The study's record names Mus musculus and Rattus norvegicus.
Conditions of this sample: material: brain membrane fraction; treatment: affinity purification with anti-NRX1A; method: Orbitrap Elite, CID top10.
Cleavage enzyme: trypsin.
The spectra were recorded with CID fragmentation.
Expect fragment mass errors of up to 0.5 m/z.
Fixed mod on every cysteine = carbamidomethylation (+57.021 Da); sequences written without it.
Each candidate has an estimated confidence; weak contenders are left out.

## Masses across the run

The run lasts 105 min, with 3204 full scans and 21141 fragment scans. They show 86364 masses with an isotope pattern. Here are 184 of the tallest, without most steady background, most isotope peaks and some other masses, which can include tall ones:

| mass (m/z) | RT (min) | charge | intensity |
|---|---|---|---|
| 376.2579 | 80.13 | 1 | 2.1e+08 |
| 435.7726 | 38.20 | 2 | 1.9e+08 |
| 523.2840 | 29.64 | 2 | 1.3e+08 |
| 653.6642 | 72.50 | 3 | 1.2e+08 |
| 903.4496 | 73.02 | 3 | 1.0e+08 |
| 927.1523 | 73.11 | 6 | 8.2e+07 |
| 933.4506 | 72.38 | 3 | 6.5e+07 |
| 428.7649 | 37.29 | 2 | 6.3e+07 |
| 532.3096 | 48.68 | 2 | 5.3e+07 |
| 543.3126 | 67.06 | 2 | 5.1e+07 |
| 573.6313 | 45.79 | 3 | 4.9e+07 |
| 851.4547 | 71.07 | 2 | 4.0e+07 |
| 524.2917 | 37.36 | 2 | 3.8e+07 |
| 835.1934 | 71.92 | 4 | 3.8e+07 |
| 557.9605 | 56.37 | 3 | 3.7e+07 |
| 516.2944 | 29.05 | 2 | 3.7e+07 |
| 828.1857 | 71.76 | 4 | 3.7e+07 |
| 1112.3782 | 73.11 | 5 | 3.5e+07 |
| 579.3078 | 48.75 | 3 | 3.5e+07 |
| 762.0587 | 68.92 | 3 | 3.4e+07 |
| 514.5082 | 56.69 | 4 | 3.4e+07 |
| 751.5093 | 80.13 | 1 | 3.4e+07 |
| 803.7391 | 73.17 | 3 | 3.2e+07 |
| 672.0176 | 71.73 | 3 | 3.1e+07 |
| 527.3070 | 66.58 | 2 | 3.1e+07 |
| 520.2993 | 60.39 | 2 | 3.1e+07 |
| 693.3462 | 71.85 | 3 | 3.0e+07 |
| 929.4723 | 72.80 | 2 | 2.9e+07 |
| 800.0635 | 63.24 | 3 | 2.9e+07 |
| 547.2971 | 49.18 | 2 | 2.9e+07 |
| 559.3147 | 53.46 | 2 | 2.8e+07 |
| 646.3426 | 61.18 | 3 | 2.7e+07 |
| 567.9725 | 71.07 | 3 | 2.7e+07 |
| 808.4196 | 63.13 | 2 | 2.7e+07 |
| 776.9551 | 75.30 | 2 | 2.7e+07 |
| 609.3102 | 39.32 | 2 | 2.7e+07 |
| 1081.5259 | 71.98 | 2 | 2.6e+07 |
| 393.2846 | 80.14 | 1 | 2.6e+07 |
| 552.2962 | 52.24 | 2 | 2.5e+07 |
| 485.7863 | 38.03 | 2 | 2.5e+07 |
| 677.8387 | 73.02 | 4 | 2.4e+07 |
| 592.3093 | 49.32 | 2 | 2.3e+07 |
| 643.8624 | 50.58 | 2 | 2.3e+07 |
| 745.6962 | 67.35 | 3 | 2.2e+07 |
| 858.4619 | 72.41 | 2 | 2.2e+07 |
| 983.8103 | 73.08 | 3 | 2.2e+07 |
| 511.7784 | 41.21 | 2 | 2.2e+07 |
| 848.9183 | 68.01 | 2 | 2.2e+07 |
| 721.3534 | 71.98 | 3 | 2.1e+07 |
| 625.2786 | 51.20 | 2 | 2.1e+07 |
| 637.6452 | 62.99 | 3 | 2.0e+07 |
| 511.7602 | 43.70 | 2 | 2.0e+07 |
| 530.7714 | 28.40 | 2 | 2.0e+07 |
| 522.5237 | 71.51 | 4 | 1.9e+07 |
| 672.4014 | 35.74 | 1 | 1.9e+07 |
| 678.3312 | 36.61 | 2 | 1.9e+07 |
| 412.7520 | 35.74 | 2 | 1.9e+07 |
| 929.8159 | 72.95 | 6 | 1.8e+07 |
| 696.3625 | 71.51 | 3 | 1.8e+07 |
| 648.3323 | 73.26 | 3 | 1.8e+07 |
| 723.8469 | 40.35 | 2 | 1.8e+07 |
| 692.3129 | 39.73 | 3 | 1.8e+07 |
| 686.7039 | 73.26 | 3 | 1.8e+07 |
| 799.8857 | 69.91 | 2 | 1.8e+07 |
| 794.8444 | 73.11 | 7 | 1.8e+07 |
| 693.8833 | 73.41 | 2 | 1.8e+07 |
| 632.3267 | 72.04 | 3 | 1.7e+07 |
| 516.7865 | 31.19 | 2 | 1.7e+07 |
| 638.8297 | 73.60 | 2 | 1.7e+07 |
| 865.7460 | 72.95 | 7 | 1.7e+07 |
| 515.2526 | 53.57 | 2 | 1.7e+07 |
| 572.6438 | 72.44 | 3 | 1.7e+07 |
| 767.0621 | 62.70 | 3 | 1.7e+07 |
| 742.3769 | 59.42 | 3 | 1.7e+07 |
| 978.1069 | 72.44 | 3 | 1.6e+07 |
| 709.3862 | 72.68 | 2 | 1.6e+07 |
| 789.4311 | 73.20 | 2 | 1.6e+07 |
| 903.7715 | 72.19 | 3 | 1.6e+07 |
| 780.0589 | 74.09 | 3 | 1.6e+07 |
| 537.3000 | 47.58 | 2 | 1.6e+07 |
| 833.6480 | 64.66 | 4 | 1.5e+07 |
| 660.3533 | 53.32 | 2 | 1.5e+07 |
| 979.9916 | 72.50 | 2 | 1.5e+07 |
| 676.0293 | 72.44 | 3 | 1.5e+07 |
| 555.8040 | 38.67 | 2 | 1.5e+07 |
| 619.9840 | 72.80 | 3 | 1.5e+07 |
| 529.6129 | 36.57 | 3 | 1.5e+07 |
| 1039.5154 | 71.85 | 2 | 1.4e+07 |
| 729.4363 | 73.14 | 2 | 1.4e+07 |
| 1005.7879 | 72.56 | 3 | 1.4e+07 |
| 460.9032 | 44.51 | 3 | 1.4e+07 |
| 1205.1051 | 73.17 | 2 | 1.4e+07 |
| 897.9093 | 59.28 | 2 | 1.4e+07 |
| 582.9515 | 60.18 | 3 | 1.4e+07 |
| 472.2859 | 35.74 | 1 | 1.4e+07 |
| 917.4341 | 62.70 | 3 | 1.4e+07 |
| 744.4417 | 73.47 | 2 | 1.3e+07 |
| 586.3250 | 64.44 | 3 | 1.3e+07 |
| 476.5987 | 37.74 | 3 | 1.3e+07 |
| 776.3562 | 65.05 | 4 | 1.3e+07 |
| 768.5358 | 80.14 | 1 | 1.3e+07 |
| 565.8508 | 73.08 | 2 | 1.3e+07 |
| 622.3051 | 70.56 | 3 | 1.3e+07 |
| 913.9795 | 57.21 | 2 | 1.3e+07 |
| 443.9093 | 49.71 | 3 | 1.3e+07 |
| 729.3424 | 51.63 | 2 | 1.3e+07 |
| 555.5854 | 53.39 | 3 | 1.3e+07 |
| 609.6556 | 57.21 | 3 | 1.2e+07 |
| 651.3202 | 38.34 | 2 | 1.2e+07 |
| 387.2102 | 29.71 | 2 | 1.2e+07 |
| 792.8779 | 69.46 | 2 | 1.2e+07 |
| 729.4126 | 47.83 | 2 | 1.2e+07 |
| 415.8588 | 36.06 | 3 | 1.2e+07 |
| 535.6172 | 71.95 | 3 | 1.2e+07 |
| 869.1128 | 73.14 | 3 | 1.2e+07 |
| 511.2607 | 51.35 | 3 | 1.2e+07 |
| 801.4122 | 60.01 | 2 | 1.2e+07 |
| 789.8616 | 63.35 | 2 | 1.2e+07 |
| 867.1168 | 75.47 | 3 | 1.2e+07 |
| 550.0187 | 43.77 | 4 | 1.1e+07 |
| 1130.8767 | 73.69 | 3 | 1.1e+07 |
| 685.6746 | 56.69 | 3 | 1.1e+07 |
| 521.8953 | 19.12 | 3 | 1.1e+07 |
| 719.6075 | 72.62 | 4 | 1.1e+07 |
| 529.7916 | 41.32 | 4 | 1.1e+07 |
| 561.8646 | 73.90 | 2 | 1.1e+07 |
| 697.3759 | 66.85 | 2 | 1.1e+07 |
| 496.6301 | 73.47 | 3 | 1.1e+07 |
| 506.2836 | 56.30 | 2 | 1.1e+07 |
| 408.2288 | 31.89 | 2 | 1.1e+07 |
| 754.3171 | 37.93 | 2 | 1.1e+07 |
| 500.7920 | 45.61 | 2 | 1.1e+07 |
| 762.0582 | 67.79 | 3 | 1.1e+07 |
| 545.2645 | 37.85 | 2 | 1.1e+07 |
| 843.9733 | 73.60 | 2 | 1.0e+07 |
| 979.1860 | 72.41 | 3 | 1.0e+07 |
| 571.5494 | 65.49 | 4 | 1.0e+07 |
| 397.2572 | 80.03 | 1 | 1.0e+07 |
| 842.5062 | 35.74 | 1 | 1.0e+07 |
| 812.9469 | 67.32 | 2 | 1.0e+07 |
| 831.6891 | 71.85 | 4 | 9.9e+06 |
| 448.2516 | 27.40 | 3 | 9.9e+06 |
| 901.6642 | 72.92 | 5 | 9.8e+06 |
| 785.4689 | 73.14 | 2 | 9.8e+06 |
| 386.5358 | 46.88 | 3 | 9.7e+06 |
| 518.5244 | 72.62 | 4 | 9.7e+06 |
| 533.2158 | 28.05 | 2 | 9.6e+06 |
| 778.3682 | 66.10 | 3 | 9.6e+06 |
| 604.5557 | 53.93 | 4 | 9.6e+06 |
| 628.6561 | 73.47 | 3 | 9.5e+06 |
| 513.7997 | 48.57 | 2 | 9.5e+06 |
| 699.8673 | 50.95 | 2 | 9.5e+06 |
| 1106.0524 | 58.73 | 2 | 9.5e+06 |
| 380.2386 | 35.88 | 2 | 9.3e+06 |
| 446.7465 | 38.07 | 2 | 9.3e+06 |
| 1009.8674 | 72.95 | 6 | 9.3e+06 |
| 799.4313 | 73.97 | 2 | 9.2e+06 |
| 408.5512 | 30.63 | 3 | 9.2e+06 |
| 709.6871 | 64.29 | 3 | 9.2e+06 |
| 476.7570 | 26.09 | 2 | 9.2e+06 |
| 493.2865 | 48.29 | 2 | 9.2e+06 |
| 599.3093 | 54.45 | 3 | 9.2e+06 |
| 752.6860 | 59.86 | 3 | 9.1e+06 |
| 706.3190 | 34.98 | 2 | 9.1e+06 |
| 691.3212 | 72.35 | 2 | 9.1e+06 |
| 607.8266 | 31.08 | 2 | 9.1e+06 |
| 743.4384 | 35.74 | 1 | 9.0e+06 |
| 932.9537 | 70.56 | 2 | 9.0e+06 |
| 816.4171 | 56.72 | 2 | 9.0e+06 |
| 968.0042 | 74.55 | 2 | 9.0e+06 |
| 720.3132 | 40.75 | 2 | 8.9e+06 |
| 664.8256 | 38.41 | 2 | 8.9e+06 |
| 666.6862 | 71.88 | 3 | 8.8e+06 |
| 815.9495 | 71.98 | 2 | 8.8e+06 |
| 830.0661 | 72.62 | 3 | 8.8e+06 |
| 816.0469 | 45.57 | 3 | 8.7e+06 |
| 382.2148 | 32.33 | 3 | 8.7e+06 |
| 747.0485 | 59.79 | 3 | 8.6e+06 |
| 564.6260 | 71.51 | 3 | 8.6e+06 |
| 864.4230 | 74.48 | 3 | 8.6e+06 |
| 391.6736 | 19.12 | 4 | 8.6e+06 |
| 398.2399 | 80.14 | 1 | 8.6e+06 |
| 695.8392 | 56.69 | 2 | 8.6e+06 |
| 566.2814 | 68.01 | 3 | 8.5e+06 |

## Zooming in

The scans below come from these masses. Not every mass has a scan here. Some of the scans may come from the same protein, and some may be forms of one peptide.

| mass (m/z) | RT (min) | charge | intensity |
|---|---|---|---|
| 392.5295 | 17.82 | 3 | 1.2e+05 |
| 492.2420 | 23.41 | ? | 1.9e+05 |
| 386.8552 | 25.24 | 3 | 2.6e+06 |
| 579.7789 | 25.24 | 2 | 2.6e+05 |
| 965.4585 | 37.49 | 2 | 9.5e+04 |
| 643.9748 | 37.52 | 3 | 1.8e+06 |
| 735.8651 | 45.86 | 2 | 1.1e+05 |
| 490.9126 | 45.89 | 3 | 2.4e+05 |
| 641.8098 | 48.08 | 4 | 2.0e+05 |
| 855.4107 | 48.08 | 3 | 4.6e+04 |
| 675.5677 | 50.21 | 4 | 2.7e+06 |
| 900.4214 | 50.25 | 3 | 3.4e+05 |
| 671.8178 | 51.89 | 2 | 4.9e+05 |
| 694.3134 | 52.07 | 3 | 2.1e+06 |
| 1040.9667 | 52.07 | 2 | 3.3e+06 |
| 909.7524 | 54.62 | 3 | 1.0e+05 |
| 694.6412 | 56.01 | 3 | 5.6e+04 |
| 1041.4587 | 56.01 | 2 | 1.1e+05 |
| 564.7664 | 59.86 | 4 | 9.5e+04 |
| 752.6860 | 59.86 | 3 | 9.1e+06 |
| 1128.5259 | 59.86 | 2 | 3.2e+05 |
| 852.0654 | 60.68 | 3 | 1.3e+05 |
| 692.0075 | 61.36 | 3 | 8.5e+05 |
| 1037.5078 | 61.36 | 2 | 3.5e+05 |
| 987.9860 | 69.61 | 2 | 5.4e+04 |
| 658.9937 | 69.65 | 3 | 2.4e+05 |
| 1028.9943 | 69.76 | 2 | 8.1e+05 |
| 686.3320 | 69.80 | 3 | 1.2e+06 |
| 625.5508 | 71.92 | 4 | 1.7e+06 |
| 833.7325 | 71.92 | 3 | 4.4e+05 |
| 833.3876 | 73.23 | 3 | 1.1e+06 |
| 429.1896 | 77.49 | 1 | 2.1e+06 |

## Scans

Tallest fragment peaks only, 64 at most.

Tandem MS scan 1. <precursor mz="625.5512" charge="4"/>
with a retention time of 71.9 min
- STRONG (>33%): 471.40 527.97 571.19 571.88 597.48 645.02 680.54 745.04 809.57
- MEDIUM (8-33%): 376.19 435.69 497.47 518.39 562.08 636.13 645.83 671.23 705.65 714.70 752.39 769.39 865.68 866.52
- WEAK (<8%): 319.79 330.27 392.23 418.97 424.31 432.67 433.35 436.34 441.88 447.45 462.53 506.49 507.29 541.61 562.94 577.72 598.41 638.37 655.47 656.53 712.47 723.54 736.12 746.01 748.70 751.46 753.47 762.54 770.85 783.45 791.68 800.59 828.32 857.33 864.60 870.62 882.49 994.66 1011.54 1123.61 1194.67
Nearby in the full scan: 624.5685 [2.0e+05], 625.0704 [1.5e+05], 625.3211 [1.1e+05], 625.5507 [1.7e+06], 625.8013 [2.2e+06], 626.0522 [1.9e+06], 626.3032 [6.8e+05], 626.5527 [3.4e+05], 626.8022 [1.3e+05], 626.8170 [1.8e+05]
Leading candidate: QQMHMLLEEAFSLASAGHAGQSR
Conf.: 99%
Ions assigned: 447.45 y4; 518.39 y5; 655.47 y6; 712.47 y7; 783.45 y8; 870.62 y9; 435.69 y9++; 471.40 y10++; 527.97 y11++; 645.02 y13++; 680.54 y14++; 745.04 y15++; 809.57 y16++; 656.53 b5; 769.39 b6; 882.49 b7; 1011.54 b8; 723.54 b12++; 636.13 y13-H2O++; 507.29 b4-H2O; 751.46 b6-H2O; 752.39 b6-NH3; 864.60 b7-H2O; 1194.67 b10-NH3; 714.70 b12-H2O++; 571.19 y12++ or b9++; 865.68 b7-NH3 or y17++; 753.47 b6-NH3 13C

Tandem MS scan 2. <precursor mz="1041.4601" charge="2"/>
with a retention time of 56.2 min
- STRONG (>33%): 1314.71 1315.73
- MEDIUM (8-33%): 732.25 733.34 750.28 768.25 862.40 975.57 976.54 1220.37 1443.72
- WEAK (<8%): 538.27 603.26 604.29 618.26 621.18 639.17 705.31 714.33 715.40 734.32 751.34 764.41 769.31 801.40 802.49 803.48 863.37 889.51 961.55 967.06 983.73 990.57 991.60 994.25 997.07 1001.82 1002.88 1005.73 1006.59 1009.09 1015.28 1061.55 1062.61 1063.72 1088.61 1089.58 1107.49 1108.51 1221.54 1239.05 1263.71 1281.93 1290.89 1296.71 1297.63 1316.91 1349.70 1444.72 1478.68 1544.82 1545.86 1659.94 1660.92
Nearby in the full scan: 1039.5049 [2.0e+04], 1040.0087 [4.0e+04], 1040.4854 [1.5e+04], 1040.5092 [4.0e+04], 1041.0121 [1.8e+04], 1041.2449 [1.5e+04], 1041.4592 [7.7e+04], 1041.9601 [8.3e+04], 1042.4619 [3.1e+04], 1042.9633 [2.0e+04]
Leading candidate: N[+0.9840]SGYDTEPEIIEETNVDR
Conf.: 98%
Ions assigned: 604.29 y5; 733.34 y6; 862.40 y7; 975.57 y8; 1088.61 y9; 1314.71 y11; 1443.72 y12; 1544.82 y13; 538.27 b5; 639.17 b6; 768.25 b7; 994.25 b9; 1107.49 b10; 1220.37 b11; 1349.70 b12; 1478.68 b13; 715.40 y6-H2O; 1296.71 y11-H2O; 1297.63 y11-NH3; 621.18 b6-H2O; 750.28 b7-H2O; 734.32 y6 13C; 769.31 b7 13C; 863.37 y7 13C; 976.54 y8 13C; 1108.51 b10 13C; 1221.54 b11 13C; 1315.73 y11 13C; 1444.72 y12 13C; 1545.86 y13 13C

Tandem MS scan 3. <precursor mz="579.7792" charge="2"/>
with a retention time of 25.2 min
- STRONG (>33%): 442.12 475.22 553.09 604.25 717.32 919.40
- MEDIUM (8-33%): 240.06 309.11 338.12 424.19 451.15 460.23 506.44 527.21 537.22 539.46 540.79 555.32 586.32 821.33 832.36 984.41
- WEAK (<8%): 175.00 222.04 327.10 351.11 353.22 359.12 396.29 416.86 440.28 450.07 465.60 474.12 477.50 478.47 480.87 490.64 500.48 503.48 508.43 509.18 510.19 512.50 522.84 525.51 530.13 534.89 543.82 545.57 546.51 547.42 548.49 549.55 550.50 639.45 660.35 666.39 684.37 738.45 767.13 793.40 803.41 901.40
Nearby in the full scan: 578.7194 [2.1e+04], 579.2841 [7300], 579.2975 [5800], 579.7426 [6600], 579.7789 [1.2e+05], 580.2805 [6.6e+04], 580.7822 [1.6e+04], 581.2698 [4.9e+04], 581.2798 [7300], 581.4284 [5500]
Leading candidate: [-17.0265]-QKSDIEHYR
Conf.: 99%
Ions assigned: 175.00 y1; 338.12 y2; 475.22 y3; 604.25 y4; 717.32 y5; 359.12 y5++; 832.36 y6; 919.40 y7; 460.23 y7++; 240.06 b2; 327.10 b3; 442.12 b4; 555.32 b5; 684.37 b6; 821.33 b7; 984.41 b8; 586.32 y4-H2O; 901.40 y7-H2O; 451.15 y7-H2O++; 222.04 b2-H2O; 309.11 b3-H2O; 424.19 b4-H2O; 537.22 b5-H2O; 803.41 b7-H2O; 527.21 a5

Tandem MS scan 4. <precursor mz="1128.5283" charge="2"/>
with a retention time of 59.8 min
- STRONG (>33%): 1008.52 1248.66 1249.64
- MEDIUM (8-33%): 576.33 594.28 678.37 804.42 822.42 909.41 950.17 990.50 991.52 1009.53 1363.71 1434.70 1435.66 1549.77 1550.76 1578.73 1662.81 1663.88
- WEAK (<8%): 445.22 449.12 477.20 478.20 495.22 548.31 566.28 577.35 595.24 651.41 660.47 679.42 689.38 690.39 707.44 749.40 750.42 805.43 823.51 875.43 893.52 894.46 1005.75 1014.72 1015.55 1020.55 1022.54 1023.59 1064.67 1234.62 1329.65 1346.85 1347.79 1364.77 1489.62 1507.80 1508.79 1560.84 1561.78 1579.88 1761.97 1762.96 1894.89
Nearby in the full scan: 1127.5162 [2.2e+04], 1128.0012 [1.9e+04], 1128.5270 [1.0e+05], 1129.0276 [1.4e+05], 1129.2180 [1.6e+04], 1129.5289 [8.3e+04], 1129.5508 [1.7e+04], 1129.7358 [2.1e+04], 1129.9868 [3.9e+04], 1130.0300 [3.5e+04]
Leading candidate: EVEHVLDADPELCAPFAESK
Conf.: 99%
Ions assigned: 678.37 y6; 749.40 y7; 909.41 y8; 1022.54 y9; 1248.66 y11; 1363.71 y12; 1434.70 y13; 1549.77 y14; 1662.81 y15; 1761.97 y16; 950.17 y17++; 1014.72 y18++; 495.22 b4; 594.28 b5; 707.44 b6; 822.42 b7; 893.52 b8; 1008.52 b9; 1234.62 b11; 1347.79 b12; 1507.80 b13; 1578.73 b14; 660.47 y6-H2O; 477.20 b4-H2O; 576.33 b5-H2O; 689.38 b6-H2O; 804.42 b7-H2O; 875.43 b8-H2O; 990.50 b9-H2O; 1329.65 b12-H2O; 1489.62 b13-H2O; 1560.84 b14-H2O; 566.28 a5; 577.35 b5-H2O 13C; 595.24 b5 13C; 750.42 y7 13C; 823.51 b7 13C; 894.46 b8 13C; 991.52 b9-H2O 13C; 1009.53 b9 13C; 1023.59 y9 13C; 1249.64 y11 13C; 1364.77 y12 13C; 1435.66 y13 13C; 1508.79 b13 13C; 1550.76 y14 13C; 1561.78 b14-H2O 13C; 1579.88 b14 13C; 1663.88 y15 13C; 1762.96 y16 13C

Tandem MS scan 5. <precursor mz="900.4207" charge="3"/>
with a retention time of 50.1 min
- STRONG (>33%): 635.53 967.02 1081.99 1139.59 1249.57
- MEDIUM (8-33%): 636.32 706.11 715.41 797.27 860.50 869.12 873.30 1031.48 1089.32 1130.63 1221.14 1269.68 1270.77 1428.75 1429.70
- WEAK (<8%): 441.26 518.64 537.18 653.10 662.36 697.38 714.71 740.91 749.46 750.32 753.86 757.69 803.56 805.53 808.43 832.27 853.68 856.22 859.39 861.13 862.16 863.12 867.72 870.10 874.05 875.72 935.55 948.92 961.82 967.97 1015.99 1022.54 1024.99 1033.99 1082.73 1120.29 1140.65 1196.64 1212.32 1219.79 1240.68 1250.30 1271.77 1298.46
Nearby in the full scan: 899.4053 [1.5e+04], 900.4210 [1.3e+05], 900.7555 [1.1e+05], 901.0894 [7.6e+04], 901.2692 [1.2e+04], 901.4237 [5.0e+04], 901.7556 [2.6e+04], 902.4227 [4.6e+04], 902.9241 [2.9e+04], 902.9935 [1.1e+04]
Leading candidate: NSGYDTEPEIIEETNVDRVHEPR
Conf.: 90%
Ions assigned: 740.91 y12++; 797.27 y13++; 967.02 y16++; 1031.48 y17++; 1139.59 y19++; 1221.14 y20++; 1249.57 y21++; 537.18 b5; 1130.63 y19-H2O++; 1089.32 b10-NH3; 1081.99 y18++ or b19++

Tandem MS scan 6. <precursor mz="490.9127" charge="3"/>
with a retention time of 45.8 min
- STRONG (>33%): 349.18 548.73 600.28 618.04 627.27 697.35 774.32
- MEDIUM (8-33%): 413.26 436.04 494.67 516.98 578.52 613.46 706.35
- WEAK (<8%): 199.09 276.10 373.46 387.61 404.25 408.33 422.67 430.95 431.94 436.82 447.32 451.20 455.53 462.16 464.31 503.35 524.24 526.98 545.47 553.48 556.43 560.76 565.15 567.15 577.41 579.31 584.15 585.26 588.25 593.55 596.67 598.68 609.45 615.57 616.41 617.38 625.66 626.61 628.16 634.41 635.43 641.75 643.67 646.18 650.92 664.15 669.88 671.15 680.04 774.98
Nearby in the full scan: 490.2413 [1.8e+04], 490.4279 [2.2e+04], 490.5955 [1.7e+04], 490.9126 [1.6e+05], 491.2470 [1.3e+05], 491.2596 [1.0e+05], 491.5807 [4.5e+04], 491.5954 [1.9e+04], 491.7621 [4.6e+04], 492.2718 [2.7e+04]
Leading candidate: KGYYDFPPVEAGK
Conf.: 99%
Ions assigned: 404.25 y4; 503.35 y5; 600.28 y6; 697.35 y7; 422.67 y8++; 627.27 b5; 774.32 b6; 436.04 b7++; 349.18 b3 or y7++; 628.16 b5 13C

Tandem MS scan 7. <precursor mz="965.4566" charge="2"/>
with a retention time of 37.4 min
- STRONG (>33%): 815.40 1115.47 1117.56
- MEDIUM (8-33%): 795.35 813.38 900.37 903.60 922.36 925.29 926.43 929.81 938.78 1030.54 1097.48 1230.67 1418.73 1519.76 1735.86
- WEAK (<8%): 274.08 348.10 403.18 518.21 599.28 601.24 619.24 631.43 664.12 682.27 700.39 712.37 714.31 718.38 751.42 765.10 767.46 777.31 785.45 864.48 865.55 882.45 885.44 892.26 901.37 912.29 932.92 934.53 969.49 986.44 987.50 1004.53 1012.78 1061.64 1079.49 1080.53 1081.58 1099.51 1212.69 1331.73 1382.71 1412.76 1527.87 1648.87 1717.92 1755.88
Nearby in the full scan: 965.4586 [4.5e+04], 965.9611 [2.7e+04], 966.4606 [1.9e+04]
Leading candidate: GHSETSTLSSQPSIDEVR
Conf.: 99%
Ions assigned: 274.08 y2; 403.18 y3; 518.21 y4; 631.43 y5; 718.38 y6; 815.40 y7; 1030.54 y9; 1117.56 y10; 1230.67 y11; 1331.73 y12; 1418.73 y13; 1519.76 y14; 1648.87 y15; 1735.86 y16; 599.28 b6; 813.38 b8; 900.37 b9; 987.50 b10; 1115.47 b11; 1412.76 b14; 1755.88 b17; 1099.51 y10-H2O; 751.42 y14-H2O++; 1717.92 y16-H2O; 682.27 b7-H2O; 795.35 b8-H2O; 882.45 b9-H2O; 969.49 b10-H2O; 1097.48 b11-H2O; 785.45 a8; 901.37 b9 13C

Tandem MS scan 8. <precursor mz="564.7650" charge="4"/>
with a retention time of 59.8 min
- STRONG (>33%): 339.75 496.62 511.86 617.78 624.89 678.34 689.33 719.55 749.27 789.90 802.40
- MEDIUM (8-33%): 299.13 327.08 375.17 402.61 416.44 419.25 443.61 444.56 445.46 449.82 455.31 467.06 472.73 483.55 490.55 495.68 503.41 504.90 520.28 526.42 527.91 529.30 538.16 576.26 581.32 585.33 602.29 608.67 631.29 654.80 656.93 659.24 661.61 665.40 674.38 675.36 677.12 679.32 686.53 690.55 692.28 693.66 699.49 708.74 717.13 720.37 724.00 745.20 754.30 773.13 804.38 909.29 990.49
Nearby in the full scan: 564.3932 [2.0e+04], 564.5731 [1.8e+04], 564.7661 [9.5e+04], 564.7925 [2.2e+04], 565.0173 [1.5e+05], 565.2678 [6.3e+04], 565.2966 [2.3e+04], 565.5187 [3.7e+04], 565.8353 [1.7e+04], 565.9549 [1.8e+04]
Same neutral mass as scan 4, in a different charge state and at about the same time. Shared peaks include that scan's y6, y7 and y8.
Leading candidate: EVEHVLDADPELCAPFAESK
Conf.: 90%
Ions assigned: 581.32 y5; 678.34 y6; 339.75 y6++; 749.27 y7; 909.29 y8; 455.31 y8++; 511.86 y9++; 624.89 y11++; 504.90 b9++; 617.78 b11++; 674.38 b12++; 754.30 b13++; 789.90 b14++; 689.33 b6-H2O; 804.38 b7-H2O; 576.26 y10++ or b5-H2O; 679.32 y6 13C

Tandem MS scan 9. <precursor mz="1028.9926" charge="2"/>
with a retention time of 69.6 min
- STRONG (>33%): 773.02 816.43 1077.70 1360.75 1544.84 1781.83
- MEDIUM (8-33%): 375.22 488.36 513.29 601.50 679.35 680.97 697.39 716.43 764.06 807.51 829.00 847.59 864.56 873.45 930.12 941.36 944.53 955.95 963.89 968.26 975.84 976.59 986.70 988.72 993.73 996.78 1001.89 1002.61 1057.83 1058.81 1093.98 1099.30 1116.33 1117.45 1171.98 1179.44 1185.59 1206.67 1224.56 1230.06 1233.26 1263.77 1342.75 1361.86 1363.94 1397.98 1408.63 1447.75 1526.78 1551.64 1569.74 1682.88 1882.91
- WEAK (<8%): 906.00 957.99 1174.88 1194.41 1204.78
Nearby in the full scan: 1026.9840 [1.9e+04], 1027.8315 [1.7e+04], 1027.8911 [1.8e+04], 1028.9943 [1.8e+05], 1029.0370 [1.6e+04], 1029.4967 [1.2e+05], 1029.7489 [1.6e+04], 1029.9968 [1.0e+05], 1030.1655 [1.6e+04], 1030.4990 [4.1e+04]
Leading candidate: [-17.0265]-QSLNSPSPGETEMDLLVTR
Conf.: 99%
Ions assigned: 375.22 y3; 488.36 y4; 601.50 y5; 716.43 y6; 847.59 y7; 976.59 y8; 1077.70 y9; 1206.67 y10; 1263.77 y11; 1360.75 y12; 680.97 y12++; 1447.75 y13; 1544.84 y14; 773.02 y14++; 816.43 y15++; 873.45 y16++; 930.12 y17++; 513.29 b5; 697.39 b7; 1569.74 b15; 1682.88 b16; 1781.83 b17; 1882.91 b18; 1342.75 y12-H2O; 1526.78 y14-H2O; 764.06 y14-H2O++; 807.51 y15-H2O++; 679.35 b7-H2O; 1361.86 y12 13C

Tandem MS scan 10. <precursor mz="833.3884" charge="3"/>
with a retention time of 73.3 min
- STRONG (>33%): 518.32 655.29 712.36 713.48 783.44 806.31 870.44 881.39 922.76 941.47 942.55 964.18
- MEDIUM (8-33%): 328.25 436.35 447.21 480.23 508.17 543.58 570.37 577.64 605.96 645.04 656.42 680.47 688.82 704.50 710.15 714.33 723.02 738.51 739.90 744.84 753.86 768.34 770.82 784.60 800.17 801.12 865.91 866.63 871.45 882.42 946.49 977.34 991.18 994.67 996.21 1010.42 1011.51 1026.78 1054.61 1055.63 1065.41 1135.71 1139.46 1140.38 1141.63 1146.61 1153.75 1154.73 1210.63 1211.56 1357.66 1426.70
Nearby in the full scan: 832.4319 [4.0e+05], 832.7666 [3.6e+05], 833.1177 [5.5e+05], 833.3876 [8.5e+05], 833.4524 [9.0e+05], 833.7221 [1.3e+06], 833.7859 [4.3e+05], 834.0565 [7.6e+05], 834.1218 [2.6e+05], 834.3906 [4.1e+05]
Relative to scan 1, this peptide measures about 1.03 Da lighter. Shared peaks include scan 1's y4, y5, y7, y8, y9, y13++, y14++ and y15++.
Leading candidate: [-17.0265]-QQMHM[+15.9949]LLEEAFSLASAGHAGQSR
Conf.: 95%
Ions assigned: 447.21 y4; 518.32 y5; 712.36 y7; 783.44 y8; 870.44 y9; 941.47 y10; 1054.61 y11; 1141.63 y12; 645.04 y13++; 680.47 y14++; 744.84 y15++; 865.91 y17++; 996.21 y19++; 508.17 b4; 768.34 b6; 881.39 b7; 1010.42 b8; 1139.46 b9; 570.37 b9++; 1210.63 b10; 605.96 b10++; 1357.66 b11; 723.02 b12++; 991.18 b18++; 1026.78 b19++; 1153.75 b22-H2O++; 480.23 a4; 328.25 b5++ or y6++; 655.29 b5 or y6; 922.76 y18++ or b17++; 713.48 y7 13C; 784.60 y8 13C; 871.45 y9 13C; 882.42 b7 13C; 942.55 y10 13C; 1011.51 b8 13C; 1055.63 y11 13C; 1140.38 b9 13C; 1211.56 b10 13C

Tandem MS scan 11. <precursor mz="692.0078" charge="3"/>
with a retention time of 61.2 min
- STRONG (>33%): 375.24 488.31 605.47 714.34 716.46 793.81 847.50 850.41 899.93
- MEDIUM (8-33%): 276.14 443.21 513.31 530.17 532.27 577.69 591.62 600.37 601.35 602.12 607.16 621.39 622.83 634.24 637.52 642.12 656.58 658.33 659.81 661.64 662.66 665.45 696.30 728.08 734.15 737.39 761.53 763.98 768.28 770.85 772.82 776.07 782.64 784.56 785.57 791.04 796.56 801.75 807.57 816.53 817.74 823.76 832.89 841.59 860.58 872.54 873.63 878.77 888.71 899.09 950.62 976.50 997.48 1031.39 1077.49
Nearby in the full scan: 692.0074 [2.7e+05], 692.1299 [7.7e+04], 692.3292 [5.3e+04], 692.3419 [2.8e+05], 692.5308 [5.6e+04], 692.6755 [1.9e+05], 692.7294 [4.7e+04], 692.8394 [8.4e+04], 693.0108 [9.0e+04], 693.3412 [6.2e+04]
Compared with scan 9, this peptide measures about 17.03 Da heavier. The peaks in common include that scan's y5, y6, y7, y8, y9, y14++, y15++ and y16++. Moved by the same mass: that scan's b5 to 530.17, b7 to 714.34.
Leading candidate: QSLNSPSPGETEMDLLVTR
Conf.: 99%
Ions assigned: 276.14 y2; 375.24 y3; 488.31 y4; 601.35 y5; 716.46 y6; 847.50 y7; 976.50 y8; 1077.49 y9; 772.82 y14++; 816.53 y15++; 873.63 y16++; 443.21 b4; 530.17 b5; 714.34 b7; 997.48 b10; 737.39 b14++; 793.81 b15++; 850.41 b16++; 899.93 b17++; 950.62 b18++; 696.30 b7-H2O; 605.47 b12-H2O++

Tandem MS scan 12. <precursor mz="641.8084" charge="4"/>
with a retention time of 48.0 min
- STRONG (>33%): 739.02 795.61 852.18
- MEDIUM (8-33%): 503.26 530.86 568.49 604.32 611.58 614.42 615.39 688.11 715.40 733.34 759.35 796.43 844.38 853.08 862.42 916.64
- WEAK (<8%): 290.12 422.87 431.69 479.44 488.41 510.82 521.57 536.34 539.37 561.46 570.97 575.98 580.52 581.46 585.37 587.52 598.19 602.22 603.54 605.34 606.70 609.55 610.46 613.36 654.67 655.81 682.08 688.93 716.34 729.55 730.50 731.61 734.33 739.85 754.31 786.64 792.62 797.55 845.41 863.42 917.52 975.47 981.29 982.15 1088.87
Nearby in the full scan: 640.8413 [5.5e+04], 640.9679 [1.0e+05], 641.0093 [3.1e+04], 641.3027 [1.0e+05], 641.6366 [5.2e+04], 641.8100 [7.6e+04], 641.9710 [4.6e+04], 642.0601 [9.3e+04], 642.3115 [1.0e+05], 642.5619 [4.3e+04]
Against scan 2, this peptide measures about 482.30 Da heavier. Shared peaks include scan 2's y5, y6, y7 and y8.
Leading candidate: RGIRN[+0.9840]SGYDTEPEIIEETNVDR
Conf.: 90%
Ions assigned: 290.12 y2; 503.26 y4; 604.32 y5; 733.34 y6; 862.42 y7; 975.47 y8; 739.02 b13++; 795.61 b14++; 530.86 b14+++; 852.18 b15++; 568.49 b15+++; 916.64 b16++; 611.58 b16+++; 688.11 b18+++; 759.35 b20+++; 715.40 y6-H2O; 844.38 y7-H2O; 605.34 y5 13C; 734.33 y6 13C; 863.42 y7 13C

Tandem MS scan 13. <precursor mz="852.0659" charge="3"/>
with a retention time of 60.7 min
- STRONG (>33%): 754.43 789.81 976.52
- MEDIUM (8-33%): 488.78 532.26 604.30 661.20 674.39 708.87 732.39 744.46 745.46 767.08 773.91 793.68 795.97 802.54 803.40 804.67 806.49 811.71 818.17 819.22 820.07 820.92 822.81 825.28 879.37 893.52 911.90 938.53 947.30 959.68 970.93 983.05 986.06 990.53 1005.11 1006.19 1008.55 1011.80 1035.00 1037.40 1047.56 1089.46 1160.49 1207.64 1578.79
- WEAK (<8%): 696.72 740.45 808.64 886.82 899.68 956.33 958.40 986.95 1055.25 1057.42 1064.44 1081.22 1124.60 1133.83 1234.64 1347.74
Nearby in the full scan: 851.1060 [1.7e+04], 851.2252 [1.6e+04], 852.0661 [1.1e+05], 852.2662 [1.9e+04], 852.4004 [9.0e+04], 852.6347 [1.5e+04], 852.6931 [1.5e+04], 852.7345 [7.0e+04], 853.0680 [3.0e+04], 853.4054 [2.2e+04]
Compared with scan 4, this peptide measures about 298.13 Da heavier. Recurring here: that scan's b8, b9, b11, b12 and b14. Moved by the same mass: that scan's y6 to 976.52 (y8 here), y7 to 1047.56 (y9 here), y8 to 1207.64 (y10 here).
Leading candidate: EVEHVLDADPELCAPFAESK[+27.9949]NR
Conf.: 90%
Ions assigned: 532.26 y4; 732.39 y6; 879.37 y7; 976.52 y8; 488.78 y8++; 1047.56 y9; 1207.64 y10; 604.30 y10++; 773.91 y13++; 893.52 b8; 1008.55 b9; 1234.64 b11; 1347.74 b12; 674.39 b12++; 754.43 b13++; 1578.79 b14; 789.81 b14++; 911.90 b16++; 1133.83 b20++; 990.53 b9-H2O; 938.53 b17-H2O++; 1124.60 b20-H2O++; 661.20 y11++ or y5

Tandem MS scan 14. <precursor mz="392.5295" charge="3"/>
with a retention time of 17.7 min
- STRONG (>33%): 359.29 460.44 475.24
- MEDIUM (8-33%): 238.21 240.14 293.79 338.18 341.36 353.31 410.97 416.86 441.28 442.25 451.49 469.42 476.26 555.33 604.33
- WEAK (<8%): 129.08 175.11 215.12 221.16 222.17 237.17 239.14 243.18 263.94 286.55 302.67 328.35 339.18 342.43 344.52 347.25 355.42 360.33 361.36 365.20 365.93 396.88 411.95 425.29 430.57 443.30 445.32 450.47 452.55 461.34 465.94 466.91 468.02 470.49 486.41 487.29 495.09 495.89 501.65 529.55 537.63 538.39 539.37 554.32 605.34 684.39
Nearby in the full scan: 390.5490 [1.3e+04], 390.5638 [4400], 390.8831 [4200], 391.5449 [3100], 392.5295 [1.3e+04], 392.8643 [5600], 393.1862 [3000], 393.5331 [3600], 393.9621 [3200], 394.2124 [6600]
Against scan 3, this peptide measures about 17.02 Da heavier. Recurring here: that scan's y1, y2, y3, y4, y5++ and y7++.
Leading candidate: QKSDIEHYR
Conf.: 99%
Ions assigned: 175.11 y1; 338.18 y2; 475.24 y3; 238.21 y3++; 604.33 y4; 359.29 y5++; 416.86 y6++; 460.44 y7++; 293.79 y4-H2O++; 451.49 y7-H2O++; 441.28 b4-H2O; 410.97 b7-H2O++; 240.14 b2-NH3 or y5+++; 476.26 y3 13C; 605.34 y4 13C

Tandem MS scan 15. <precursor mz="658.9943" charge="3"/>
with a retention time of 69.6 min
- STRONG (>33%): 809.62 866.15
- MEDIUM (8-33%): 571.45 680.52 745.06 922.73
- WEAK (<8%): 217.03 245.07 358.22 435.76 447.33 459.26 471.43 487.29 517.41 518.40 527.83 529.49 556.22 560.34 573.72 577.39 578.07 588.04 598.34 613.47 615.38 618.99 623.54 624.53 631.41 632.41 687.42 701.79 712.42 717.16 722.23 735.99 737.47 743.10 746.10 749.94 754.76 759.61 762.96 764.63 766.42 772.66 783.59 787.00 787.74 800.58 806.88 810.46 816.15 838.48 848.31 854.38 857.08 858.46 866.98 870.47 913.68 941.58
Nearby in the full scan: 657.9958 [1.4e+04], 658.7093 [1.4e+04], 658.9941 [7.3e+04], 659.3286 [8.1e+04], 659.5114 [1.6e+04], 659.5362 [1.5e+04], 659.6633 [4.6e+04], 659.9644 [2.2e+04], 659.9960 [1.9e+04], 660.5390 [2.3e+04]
Against scan 1, this peptide measures about 524.21 Da lighter. Recurring here: that scan's y5, y7, y9, y10++, y11++, y14++, y15++ and y16++. Moved by the same mass: scan 1's b7 to 358.22 (b3 here).
Leading candidate: MLLEEAFSLASAGHAGQSR
Conf.: 99%
Ions assigned: 518.40 y5; 712.42 y7; 870.47 y9; 471.43 y10++; 527.83 y11++; 571.45 y12++; 680.52 y14++; 745.06 y15++; 809.62 y16++; 866.15 y17++; 922.73 y18++; 358.22 b3; 735.99 y15-H2O++

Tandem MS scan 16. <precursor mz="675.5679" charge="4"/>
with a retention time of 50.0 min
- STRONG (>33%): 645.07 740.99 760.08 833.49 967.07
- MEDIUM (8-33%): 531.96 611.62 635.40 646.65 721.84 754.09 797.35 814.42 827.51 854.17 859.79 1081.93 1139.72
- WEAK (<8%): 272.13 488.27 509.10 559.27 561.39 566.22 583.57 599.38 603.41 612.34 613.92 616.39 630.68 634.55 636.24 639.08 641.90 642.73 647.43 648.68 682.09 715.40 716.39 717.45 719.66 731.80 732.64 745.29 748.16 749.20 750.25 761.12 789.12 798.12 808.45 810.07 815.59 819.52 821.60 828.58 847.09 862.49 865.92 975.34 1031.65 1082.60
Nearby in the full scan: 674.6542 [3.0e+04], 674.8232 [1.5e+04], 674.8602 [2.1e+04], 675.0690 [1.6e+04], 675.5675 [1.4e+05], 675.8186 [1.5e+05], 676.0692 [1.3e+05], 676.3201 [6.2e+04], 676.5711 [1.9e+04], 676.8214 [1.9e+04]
Same neutral mass as scan 5, at another charge and at about the same time. The peaks in common include that scan's y12++, y13++, y16++, y17++ and y19++.
Leading candidate: NSGYDTEPEIIEETNVDRVHEPR
Conf.: 99%
Ions assigned: 272.13 y2; 740.99 y12++; 797.35 y13++; 531.96 y13+++; 854.17 y14++; 967.07 y16++; 645.07 y16+++; 1031.65 y17++; 721.84 y18+++; 1139.72 y19++; 760.08 y19+++; 814.42 y20+++; 833.49 y21+++; 827.51 y21-H2O+++; 975.34 b9-H2O; 1081.93 y18++ or b19++

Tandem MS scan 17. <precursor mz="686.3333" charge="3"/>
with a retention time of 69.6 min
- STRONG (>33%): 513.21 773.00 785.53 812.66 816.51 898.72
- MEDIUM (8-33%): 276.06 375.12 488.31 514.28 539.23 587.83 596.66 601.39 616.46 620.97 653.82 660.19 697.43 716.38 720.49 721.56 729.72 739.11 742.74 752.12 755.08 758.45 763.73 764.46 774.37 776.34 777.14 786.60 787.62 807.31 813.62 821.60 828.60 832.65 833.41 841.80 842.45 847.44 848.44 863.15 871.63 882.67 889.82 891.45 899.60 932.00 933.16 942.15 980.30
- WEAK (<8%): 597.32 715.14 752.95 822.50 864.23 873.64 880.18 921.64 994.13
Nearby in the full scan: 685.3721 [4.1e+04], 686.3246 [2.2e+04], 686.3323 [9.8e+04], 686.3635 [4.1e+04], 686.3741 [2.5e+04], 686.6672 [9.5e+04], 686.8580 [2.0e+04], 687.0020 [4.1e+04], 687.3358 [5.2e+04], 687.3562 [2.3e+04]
Same neutral mass as scan 9, at another charge and at about the same time. Recurring here: scan 9's y3, y4, y5, y6, y7, y14++, y15++ and y16++.
Leading candidate: [-17.0265]-QSLNSPSPGETEMDLLVTR
Conf.: 99%
Ions assigned: 276.06 y2; 375.12 y3; 488.31 y4; 601.39 y5; 716.38 y6; 847.44 y7; 539.23 y9++; 773.00 y14++; 816.51 y15++; 873.64 y16++; 513.21 b5; 785.53 b15++; 841.80 b16++; 891.45 b17++; 942.15 b18++; 776.34 b8-H2O or b15-H2O++; 514.28 b5 13C; 848.44 y7 13C

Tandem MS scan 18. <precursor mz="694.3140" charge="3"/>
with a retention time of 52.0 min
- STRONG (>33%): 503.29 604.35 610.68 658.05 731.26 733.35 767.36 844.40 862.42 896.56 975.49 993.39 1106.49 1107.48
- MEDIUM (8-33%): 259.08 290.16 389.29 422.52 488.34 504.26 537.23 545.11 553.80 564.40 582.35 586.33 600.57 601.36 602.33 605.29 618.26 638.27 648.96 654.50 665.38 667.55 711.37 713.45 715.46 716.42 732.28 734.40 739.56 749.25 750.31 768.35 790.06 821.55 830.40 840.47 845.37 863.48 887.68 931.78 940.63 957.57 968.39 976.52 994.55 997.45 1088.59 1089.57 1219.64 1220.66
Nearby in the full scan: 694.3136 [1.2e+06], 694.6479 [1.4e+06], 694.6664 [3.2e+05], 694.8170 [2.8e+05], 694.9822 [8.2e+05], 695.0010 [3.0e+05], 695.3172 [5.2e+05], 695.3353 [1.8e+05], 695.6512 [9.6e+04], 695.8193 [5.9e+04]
Against scan 2, this peptide measures about 0.99 Da lighter. Recurring here: scan 2's y5, y6, y7, y8 and y9.
Leading candidate: NSGYDTEPEIIEETNVDR
Conf.: 99%
Ions assigned: 290.16 y2; 389.29 y3; 503.29 y4; 604.35 y5; 733.35 y6; 862.42 y7; 975.49 y8; 1088.59 y9; 658.05 y11++; 830.40 y14++; 940.63 y16++; 259.08 b3; 537.23 b5; 638.27 b6; 767.36 b7; 993.39 b9; 1106.49 b10; 553.80 b10++; 1219.64 b11; 610.68 b11++; 739.56 b13++; 790.06 b14++; 896.56 b16++; 586.33 y5-H2O; 844.40 y7-H2O; 648.96 y11-H2O++; 821.55 y14-H2O++; 749.25 b7-H2O; 488.34 b9-H2O++ or y8++; 504.26 y4 13C; 605.29 y5 13C; 734.40 y6 13C; 768.35 b7 13C; 863.48 y7 13C; 976.52 y8 13C; 994.55 b9 13C; 1089.57 y9 13C; 1107.48 b10 13C; 1220.66 b11 13C

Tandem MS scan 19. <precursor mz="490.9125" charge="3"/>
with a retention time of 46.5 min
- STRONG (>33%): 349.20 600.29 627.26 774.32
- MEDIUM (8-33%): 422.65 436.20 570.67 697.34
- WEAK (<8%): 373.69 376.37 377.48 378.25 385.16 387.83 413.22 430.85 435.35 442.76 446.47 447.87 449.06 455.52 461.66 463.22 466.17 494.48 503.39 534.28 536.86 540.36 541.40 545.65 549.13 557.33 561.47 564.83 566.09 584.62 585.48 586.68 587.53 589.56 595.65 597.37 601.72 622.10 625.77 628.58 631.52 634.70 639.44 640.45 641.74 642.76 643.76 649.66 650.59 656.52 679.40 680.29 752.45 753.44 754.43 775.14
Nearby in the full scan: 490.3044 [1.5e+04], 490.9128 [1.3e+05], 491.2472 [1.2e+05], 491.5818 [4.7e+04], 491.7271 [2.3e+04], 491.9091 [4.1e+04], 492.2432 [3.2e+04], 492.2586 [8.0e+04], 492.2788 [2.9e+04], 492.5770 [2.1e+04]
Same precursor as scan 6. Recurring here: scan 6's b5, b6, b7++, y6, y7 and y8++.
Leading candidate: KGYYDFPPVEAGK
Conf.: 99%
Ions assigned: 600.29 y6; 697.34 y7; 422.65 y8++; 627.26 b5; 774.32 b6; 436.20 b7++; 349.20 b3 or y7++; 775.14 b6 13C

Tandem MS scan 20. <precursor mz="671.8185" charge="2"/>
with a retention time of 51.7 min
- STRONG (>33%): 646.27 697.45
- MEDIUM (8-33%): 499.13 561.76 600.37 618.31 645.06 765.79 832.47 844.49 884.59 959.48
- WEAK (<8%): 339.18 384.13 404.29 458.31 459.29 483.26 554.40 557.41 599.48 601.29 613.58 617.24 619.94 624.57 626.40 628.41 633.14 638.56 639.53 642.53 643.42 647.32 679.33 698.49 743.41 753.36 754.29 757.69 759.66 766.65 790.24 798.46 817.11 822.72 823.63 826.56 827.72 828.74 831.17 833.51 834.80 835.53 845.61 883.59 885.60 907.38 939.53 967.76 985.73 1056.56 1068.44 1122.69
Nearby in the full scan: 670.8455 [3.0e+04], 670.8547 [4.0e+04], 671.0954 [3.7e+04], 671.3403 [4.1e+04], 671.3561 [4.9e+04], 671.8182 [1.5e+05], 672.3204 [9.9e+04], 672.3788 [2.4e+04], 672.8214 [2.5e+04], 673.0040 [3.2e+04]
Relative to scan 19, the neutral mass is about 128.09 Da lighter. The peaks in common include that scan's y6 and y7. Moved by the same mass: scan 19's b5 to 499.13 (b4 here), b6 to 646.27 (b5 here).
Leading candidate: GYYDFPPVEAGK
Conf.: 99%
Ions assigned: 404.29 y4; 600.37 y6; 697.45 y7; 844.49 y8; 959.48 y9; 561.76 y10++; 384.13 b3; 499.13 b4; 646.27 b5; 743.41 b6; 939.53 b8; 1068.44 b9; 679.33 y7-H2O; 826.56 y8-H2O; 618.31 a5; 601.29 y6 13C; 647.32 b5 13C; 698.49 y7 13C; 845.61 y8 13C

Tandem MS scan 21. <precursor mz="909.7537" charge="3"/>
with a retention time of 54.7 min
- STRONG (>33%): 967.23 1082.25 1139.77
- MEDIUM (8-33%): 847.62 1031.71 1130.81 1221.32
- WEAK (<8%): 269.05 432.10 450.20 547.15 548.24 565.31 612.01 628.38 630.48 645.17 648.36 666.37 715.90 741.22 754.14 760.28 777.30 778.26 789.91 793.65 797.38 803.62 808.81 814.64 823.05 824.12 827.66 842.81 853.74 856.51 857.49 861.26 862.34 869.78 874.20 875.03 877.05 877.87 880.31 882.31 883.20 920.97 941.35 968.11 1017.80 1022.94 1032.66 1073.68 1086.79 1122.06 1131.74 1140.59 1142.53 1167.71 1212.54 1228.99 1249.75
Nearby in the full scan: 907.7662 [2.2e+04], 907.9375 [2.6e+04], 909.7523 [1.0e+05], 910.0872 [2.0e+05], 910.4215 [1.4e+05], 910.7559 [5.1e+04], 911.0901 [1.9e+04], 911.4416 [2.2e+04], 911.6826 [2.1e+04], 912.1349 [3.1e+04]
Compared with scan 16, the neutral mass is about 28.00 Da heavier. The peaks in common include scan 16's y13++, y16++, y17++ and y19++.
Leading candidate: [+27.9949]-NSGYDTEPEIIEETNVDRVHEPR
Conf.: 75%
Lower-ranked matches: NS[+27.9949]GYDTEPEIIEETNVDRVHEPR (confidence 10%); something unlisted (confidence 15%)
Ions assigned (best match): 797.38 y13++; 967.23 y16++; 1031.71 y17++; 1082.25 y18++; 1139.77 y19++; 1221.32 y20++; 1249.75 y21++; 666.37 b6; 1130.81 y19-H2O++; 547.15 b5-H2O; 648.36 b6-H2O; 777.30 b7-H2O; 778.26 b7-NH3

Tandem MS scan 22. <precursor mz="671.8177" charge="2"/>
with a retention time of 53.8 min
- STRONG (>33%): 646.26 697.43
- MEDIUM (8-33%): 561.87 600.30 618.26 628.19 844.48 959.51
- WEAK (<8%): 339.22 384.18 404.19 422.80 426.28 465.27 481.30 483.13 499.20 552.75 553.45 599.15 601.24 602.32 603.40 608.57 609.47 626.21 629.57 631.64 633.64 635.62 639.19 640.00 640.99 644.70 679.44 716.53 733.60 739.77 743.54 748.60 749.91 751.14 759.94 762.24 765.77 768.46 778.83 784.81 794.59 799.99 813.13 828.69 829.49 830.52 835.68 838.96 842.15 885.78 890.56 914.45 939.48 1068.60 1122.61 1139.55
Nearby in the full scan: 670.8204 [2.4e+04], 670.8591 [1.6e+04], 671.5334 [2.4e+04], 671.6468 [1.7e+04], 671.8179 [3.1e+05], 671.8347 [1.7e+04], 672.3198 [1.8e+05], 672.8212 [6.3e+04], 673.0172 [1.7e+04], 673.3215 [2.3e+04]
Same precursor as scan 20, but 2 min later. Shared peaks include scan 20's b8, b9, y4, y6, y7, y8, y9 and y10++.
Leading candidate: GYYDFPPVEAGK
Conf.: 99%
Ions assigned: 404.19 y4; 600.30 y6; 697.43 y7; 844.48 y8; 959.51 y9; 1122.61 y10; 561.87 y10++; 384.18 b3; 499.20 b4; 646.26 b5; 939.48 b8; 1068.60 b9; 1139.55 b10; 679.44 y7-H2O; 481.30 b4-H2O; 628.19 b5-H2O; 618.26 a5; 601.24 y6 13C

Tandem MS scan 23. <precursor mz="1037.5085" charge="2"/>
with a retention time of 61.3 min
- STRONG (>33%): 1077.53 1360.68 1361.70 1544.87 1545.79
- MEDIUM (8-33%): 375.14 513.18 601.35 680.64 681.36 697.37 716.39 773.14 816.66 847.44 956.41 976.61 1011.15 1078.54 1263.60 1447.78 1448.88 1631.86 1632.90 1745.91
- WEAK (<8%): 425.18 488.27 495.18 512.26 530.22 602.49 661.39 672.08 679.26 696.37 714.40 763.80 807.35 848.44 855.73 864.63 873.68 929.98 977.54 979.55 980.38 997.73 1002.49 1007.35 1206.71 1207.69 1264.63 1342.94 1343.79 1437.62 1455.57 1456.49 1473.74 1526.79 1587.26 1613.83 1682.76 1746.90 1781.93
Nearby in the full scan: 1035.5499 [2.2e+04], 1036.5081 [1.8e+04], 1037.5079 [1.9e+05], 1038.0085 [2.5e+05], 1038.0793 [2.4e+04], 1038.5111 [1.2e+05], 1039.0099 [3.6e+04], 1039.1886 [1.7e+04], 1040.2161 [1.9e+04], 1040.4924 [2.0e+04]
Same neutral mass as scan 11, in a different charge state and at about the same time. The peaks in common include scan 11's y5, y6, y7, y8, y9, y14++, y15++ and y16++.
Leading candidate: QSLNSPSPGETEMDLLVTR
Conf.: 99%
Ions assigned: 375.14 y3; 488.27 y4; 601.35 y5; 716.39 y6; 847.44 y7; 976.61 y8; 1077.53 y9; 1206.71 y10; 1263.60 y11; 1360.68 y12; 680.64 y12++; 1447.78 y13; 1544.87 y14; 773.14 y14++; 1631.86 y15; 816.66 y15++; 1745.91 y16; 873.68 y16++; 929.98 y17++; 530.22 b5; 714.40 b7; 1473.74 b14; 1526.79 y14-H2O; 1613.83 y15-H2O; 425.18 b4-H2O; 512.26 b5-H2O; 513.18 b5-NH3; 696.37 b7-H2O; 697.37 b7-NH3; 979.55 b10-H2O; 980.38 b10-NH3; 1455.57 b14-H2O; 1682.76 b16-NH3; 1781.93 b17-NH3; 602.49 y5 13C; 848.44 y7 13C; 977.54 y8 13C; 1078.54 y9 13C; 1207.69 y10 13C; 1264.63 y11 13C; 1361.70 y12 13C; 1448.88 y13 13C; 1545.79 y14 13C; 1632.90 y15 13C; 1746.90 y16 13C

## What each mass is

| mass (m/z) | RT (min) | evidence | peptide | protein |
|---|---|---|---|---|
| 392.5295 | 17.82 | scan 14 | QKSDIEHYR | RIKEN cDNA D430041D05 gene (A0A2R8VKG2) |
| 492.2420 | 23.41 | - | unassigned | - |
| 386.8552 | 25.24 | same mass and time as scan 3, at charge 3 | [-17.0265]-QKSDIEHYR | RIKEN cDNA D430041D05 gene (A0A2R8VKG2) |
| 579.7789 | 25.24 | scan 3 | [-17.0265]-QKSDIEHYR | RIKEN cDNA D430041D05 gene (A0A2R8VKG2) |
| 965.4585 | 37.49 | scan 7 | GHSETSTLSSQPSIDEVR | RIKEN cDNA D430041D05 gene (A0A2R8VKG2) |
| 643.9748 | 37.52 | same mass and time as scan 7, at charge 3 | GHSETSTLSSQPSIDEVR | RIKEN cDNA D430041D05 gene (A0A2R8VKG2) |
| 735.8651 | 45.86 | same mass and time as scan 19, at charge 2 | KGYYDFPPVEAGK | RIKEN cDNA D430041D05 gene (A0A2R8VKG2) |
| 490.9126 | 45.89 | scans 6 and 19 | KGYYDFPPVEAGK | RIKEN cDNA D430041D05 gene (A0A2R8VKG2) |
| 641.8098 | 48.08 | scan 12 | RGIRN[+0.9840]SGYDTEPEIIEETNVDR | RIKEN cDNA D430041D05 gene (A0A2R8VKG2) |
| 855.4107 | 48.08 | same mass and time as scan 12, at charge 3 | RGIRN[+0.9840]SGYDTEPEIIEETNVDR | RIKEN cDNA D430041D05 gene (A0A2R8VKG2) |
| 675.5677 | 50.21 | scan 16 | NSGYDTEPEIIEETNVDRVHEPR | RIKEN cDNA D430041D05 gene (A0A2R8VKG2) |
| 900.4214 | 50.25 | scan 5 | NSGYDTEPEIIEETNVDRVHEPR | RIKEN cDNA D430041D05 gene (A0A2R8VKG2) |
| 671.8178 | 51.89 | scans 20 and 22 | GYYDFPPVEAGK | RIKEN cDNA D430041D05 gene (A0A2R8VKG2) |
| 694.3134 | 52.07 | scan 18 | NSGYDTEPEIIEETNVDR | RIKEN cDNA D430041D05 gene (A0A2R8VKG2) |
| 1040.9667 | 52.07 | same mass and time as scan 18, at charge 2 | NSGYDTEPEIIEETNVDR | RIKEN cDNA D430041D05 gene (A0A2R8VKG2) |
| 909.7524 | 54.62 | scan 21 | [+27.9949]-NSGYDTEPEIIEETNVDRVHEPR (site uncertain) | RIKEN cDNA D430041D05 gene (A0A2R8VKG2) |
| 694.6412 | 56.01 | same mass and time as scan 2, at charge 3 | N[+0.9840]SGYDTEPEIIEETNVDR | RIKEN cDNA D430041D05 gene (A0A2R8VKG2) |
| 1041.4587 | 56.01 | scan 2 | N[+0.9840]SGYDTEPEIIEETNVDR | RIKEN cDNA D430041D05 gene (A0A2R8VKG2) |
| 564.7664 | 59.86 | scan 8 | EVEHVLDADPELCAPFAESK | RIKEN cDNA D430041D05 gene (A0A2R8VKG2) |
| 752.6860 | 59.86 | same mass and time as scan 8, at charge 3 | EVEHVLDADPELCAPFAESK | RIKEN cDNA D430041D05 gene (A0A2R8VKG2) |
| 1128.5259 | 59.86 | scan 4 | EVEHVLDADPELCAPFAESK | RIKEN cDNA D430041D05 gene (A0A2R8VKG2) |
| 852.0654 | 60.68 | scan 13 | EVEHVLDADPELCAPFAESK[+27.9949]NR | RIKEN cDNA D430041D05 gene (A0A2R8VKG2) |
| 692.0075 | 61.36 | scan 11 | QSLNSPSPGETEMDLLVTR | RIKEN cDNA D430041D05 gene (A0A2R8VKG2) |
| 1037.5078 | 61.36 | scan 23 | QSLNSPSPGETEMDLLVTR | RIKEN cDNA D430041D05 gene (A0A2R8VKG2) |
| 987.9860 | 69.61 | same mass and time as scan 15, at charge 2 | MLLEEAFSLASAGHAGQSR | RIKEN cDNA D430041D05 gene (A0A2R8VKG2) |
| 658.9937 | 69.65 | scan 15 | MLLEEAFSLASAGHAGQSR | RIKEN cDNA D430041D05 gene (A0A2R8VKG2) |
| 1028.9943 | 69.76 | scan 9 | [-17.0265]-QSLNSPSPGETEMDLLVTR | RIKEN cDNA D430041D05 gene (A0A2R8VKG2) |
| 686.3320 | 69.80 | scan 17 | [-17.0265]-QSLNSPSPGETEMDLLVTR | RIKEN cDNA D430041D05 gene (A0A2R8VKG2) |
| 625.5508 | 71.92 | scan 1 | QQMHMLLEEAFSLASAGHAGQSR | RIKEN cDNA D430041D05 gene (A0A2R8VKG2) |
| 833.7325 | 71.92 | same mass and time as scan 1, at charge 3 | QQMHMLLEEAFSLASAGHAGQSR | RIKEN cDNA D430041D05 gene (A0A2R8VKG2) |
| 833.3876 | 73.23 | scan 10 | [-17.0265]-QQMHM[+15.9949]LLEEAFSLASAGHAGQSR | RIKEN cDNA D430041D05 gene (A0A2R8VKG2) |
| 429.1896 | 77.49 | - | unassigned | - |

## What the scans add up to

- Scans 1, 2, 3, 4, 5, 6, 7, 8, 9, 10, 11, 12, 13, 14, 15, 16, 17, 18, 19, 20, 21, 22 and 23: 12 peptides of RIKEN cDNA D430041D05 gene (D430041D05Rik, A0A2R8VKG2). These scans cover residues 1648-1656, 1666-1678, 1692-1713, 1725-1743, 1748-1774 and 1784-1824 of its 2099 residues.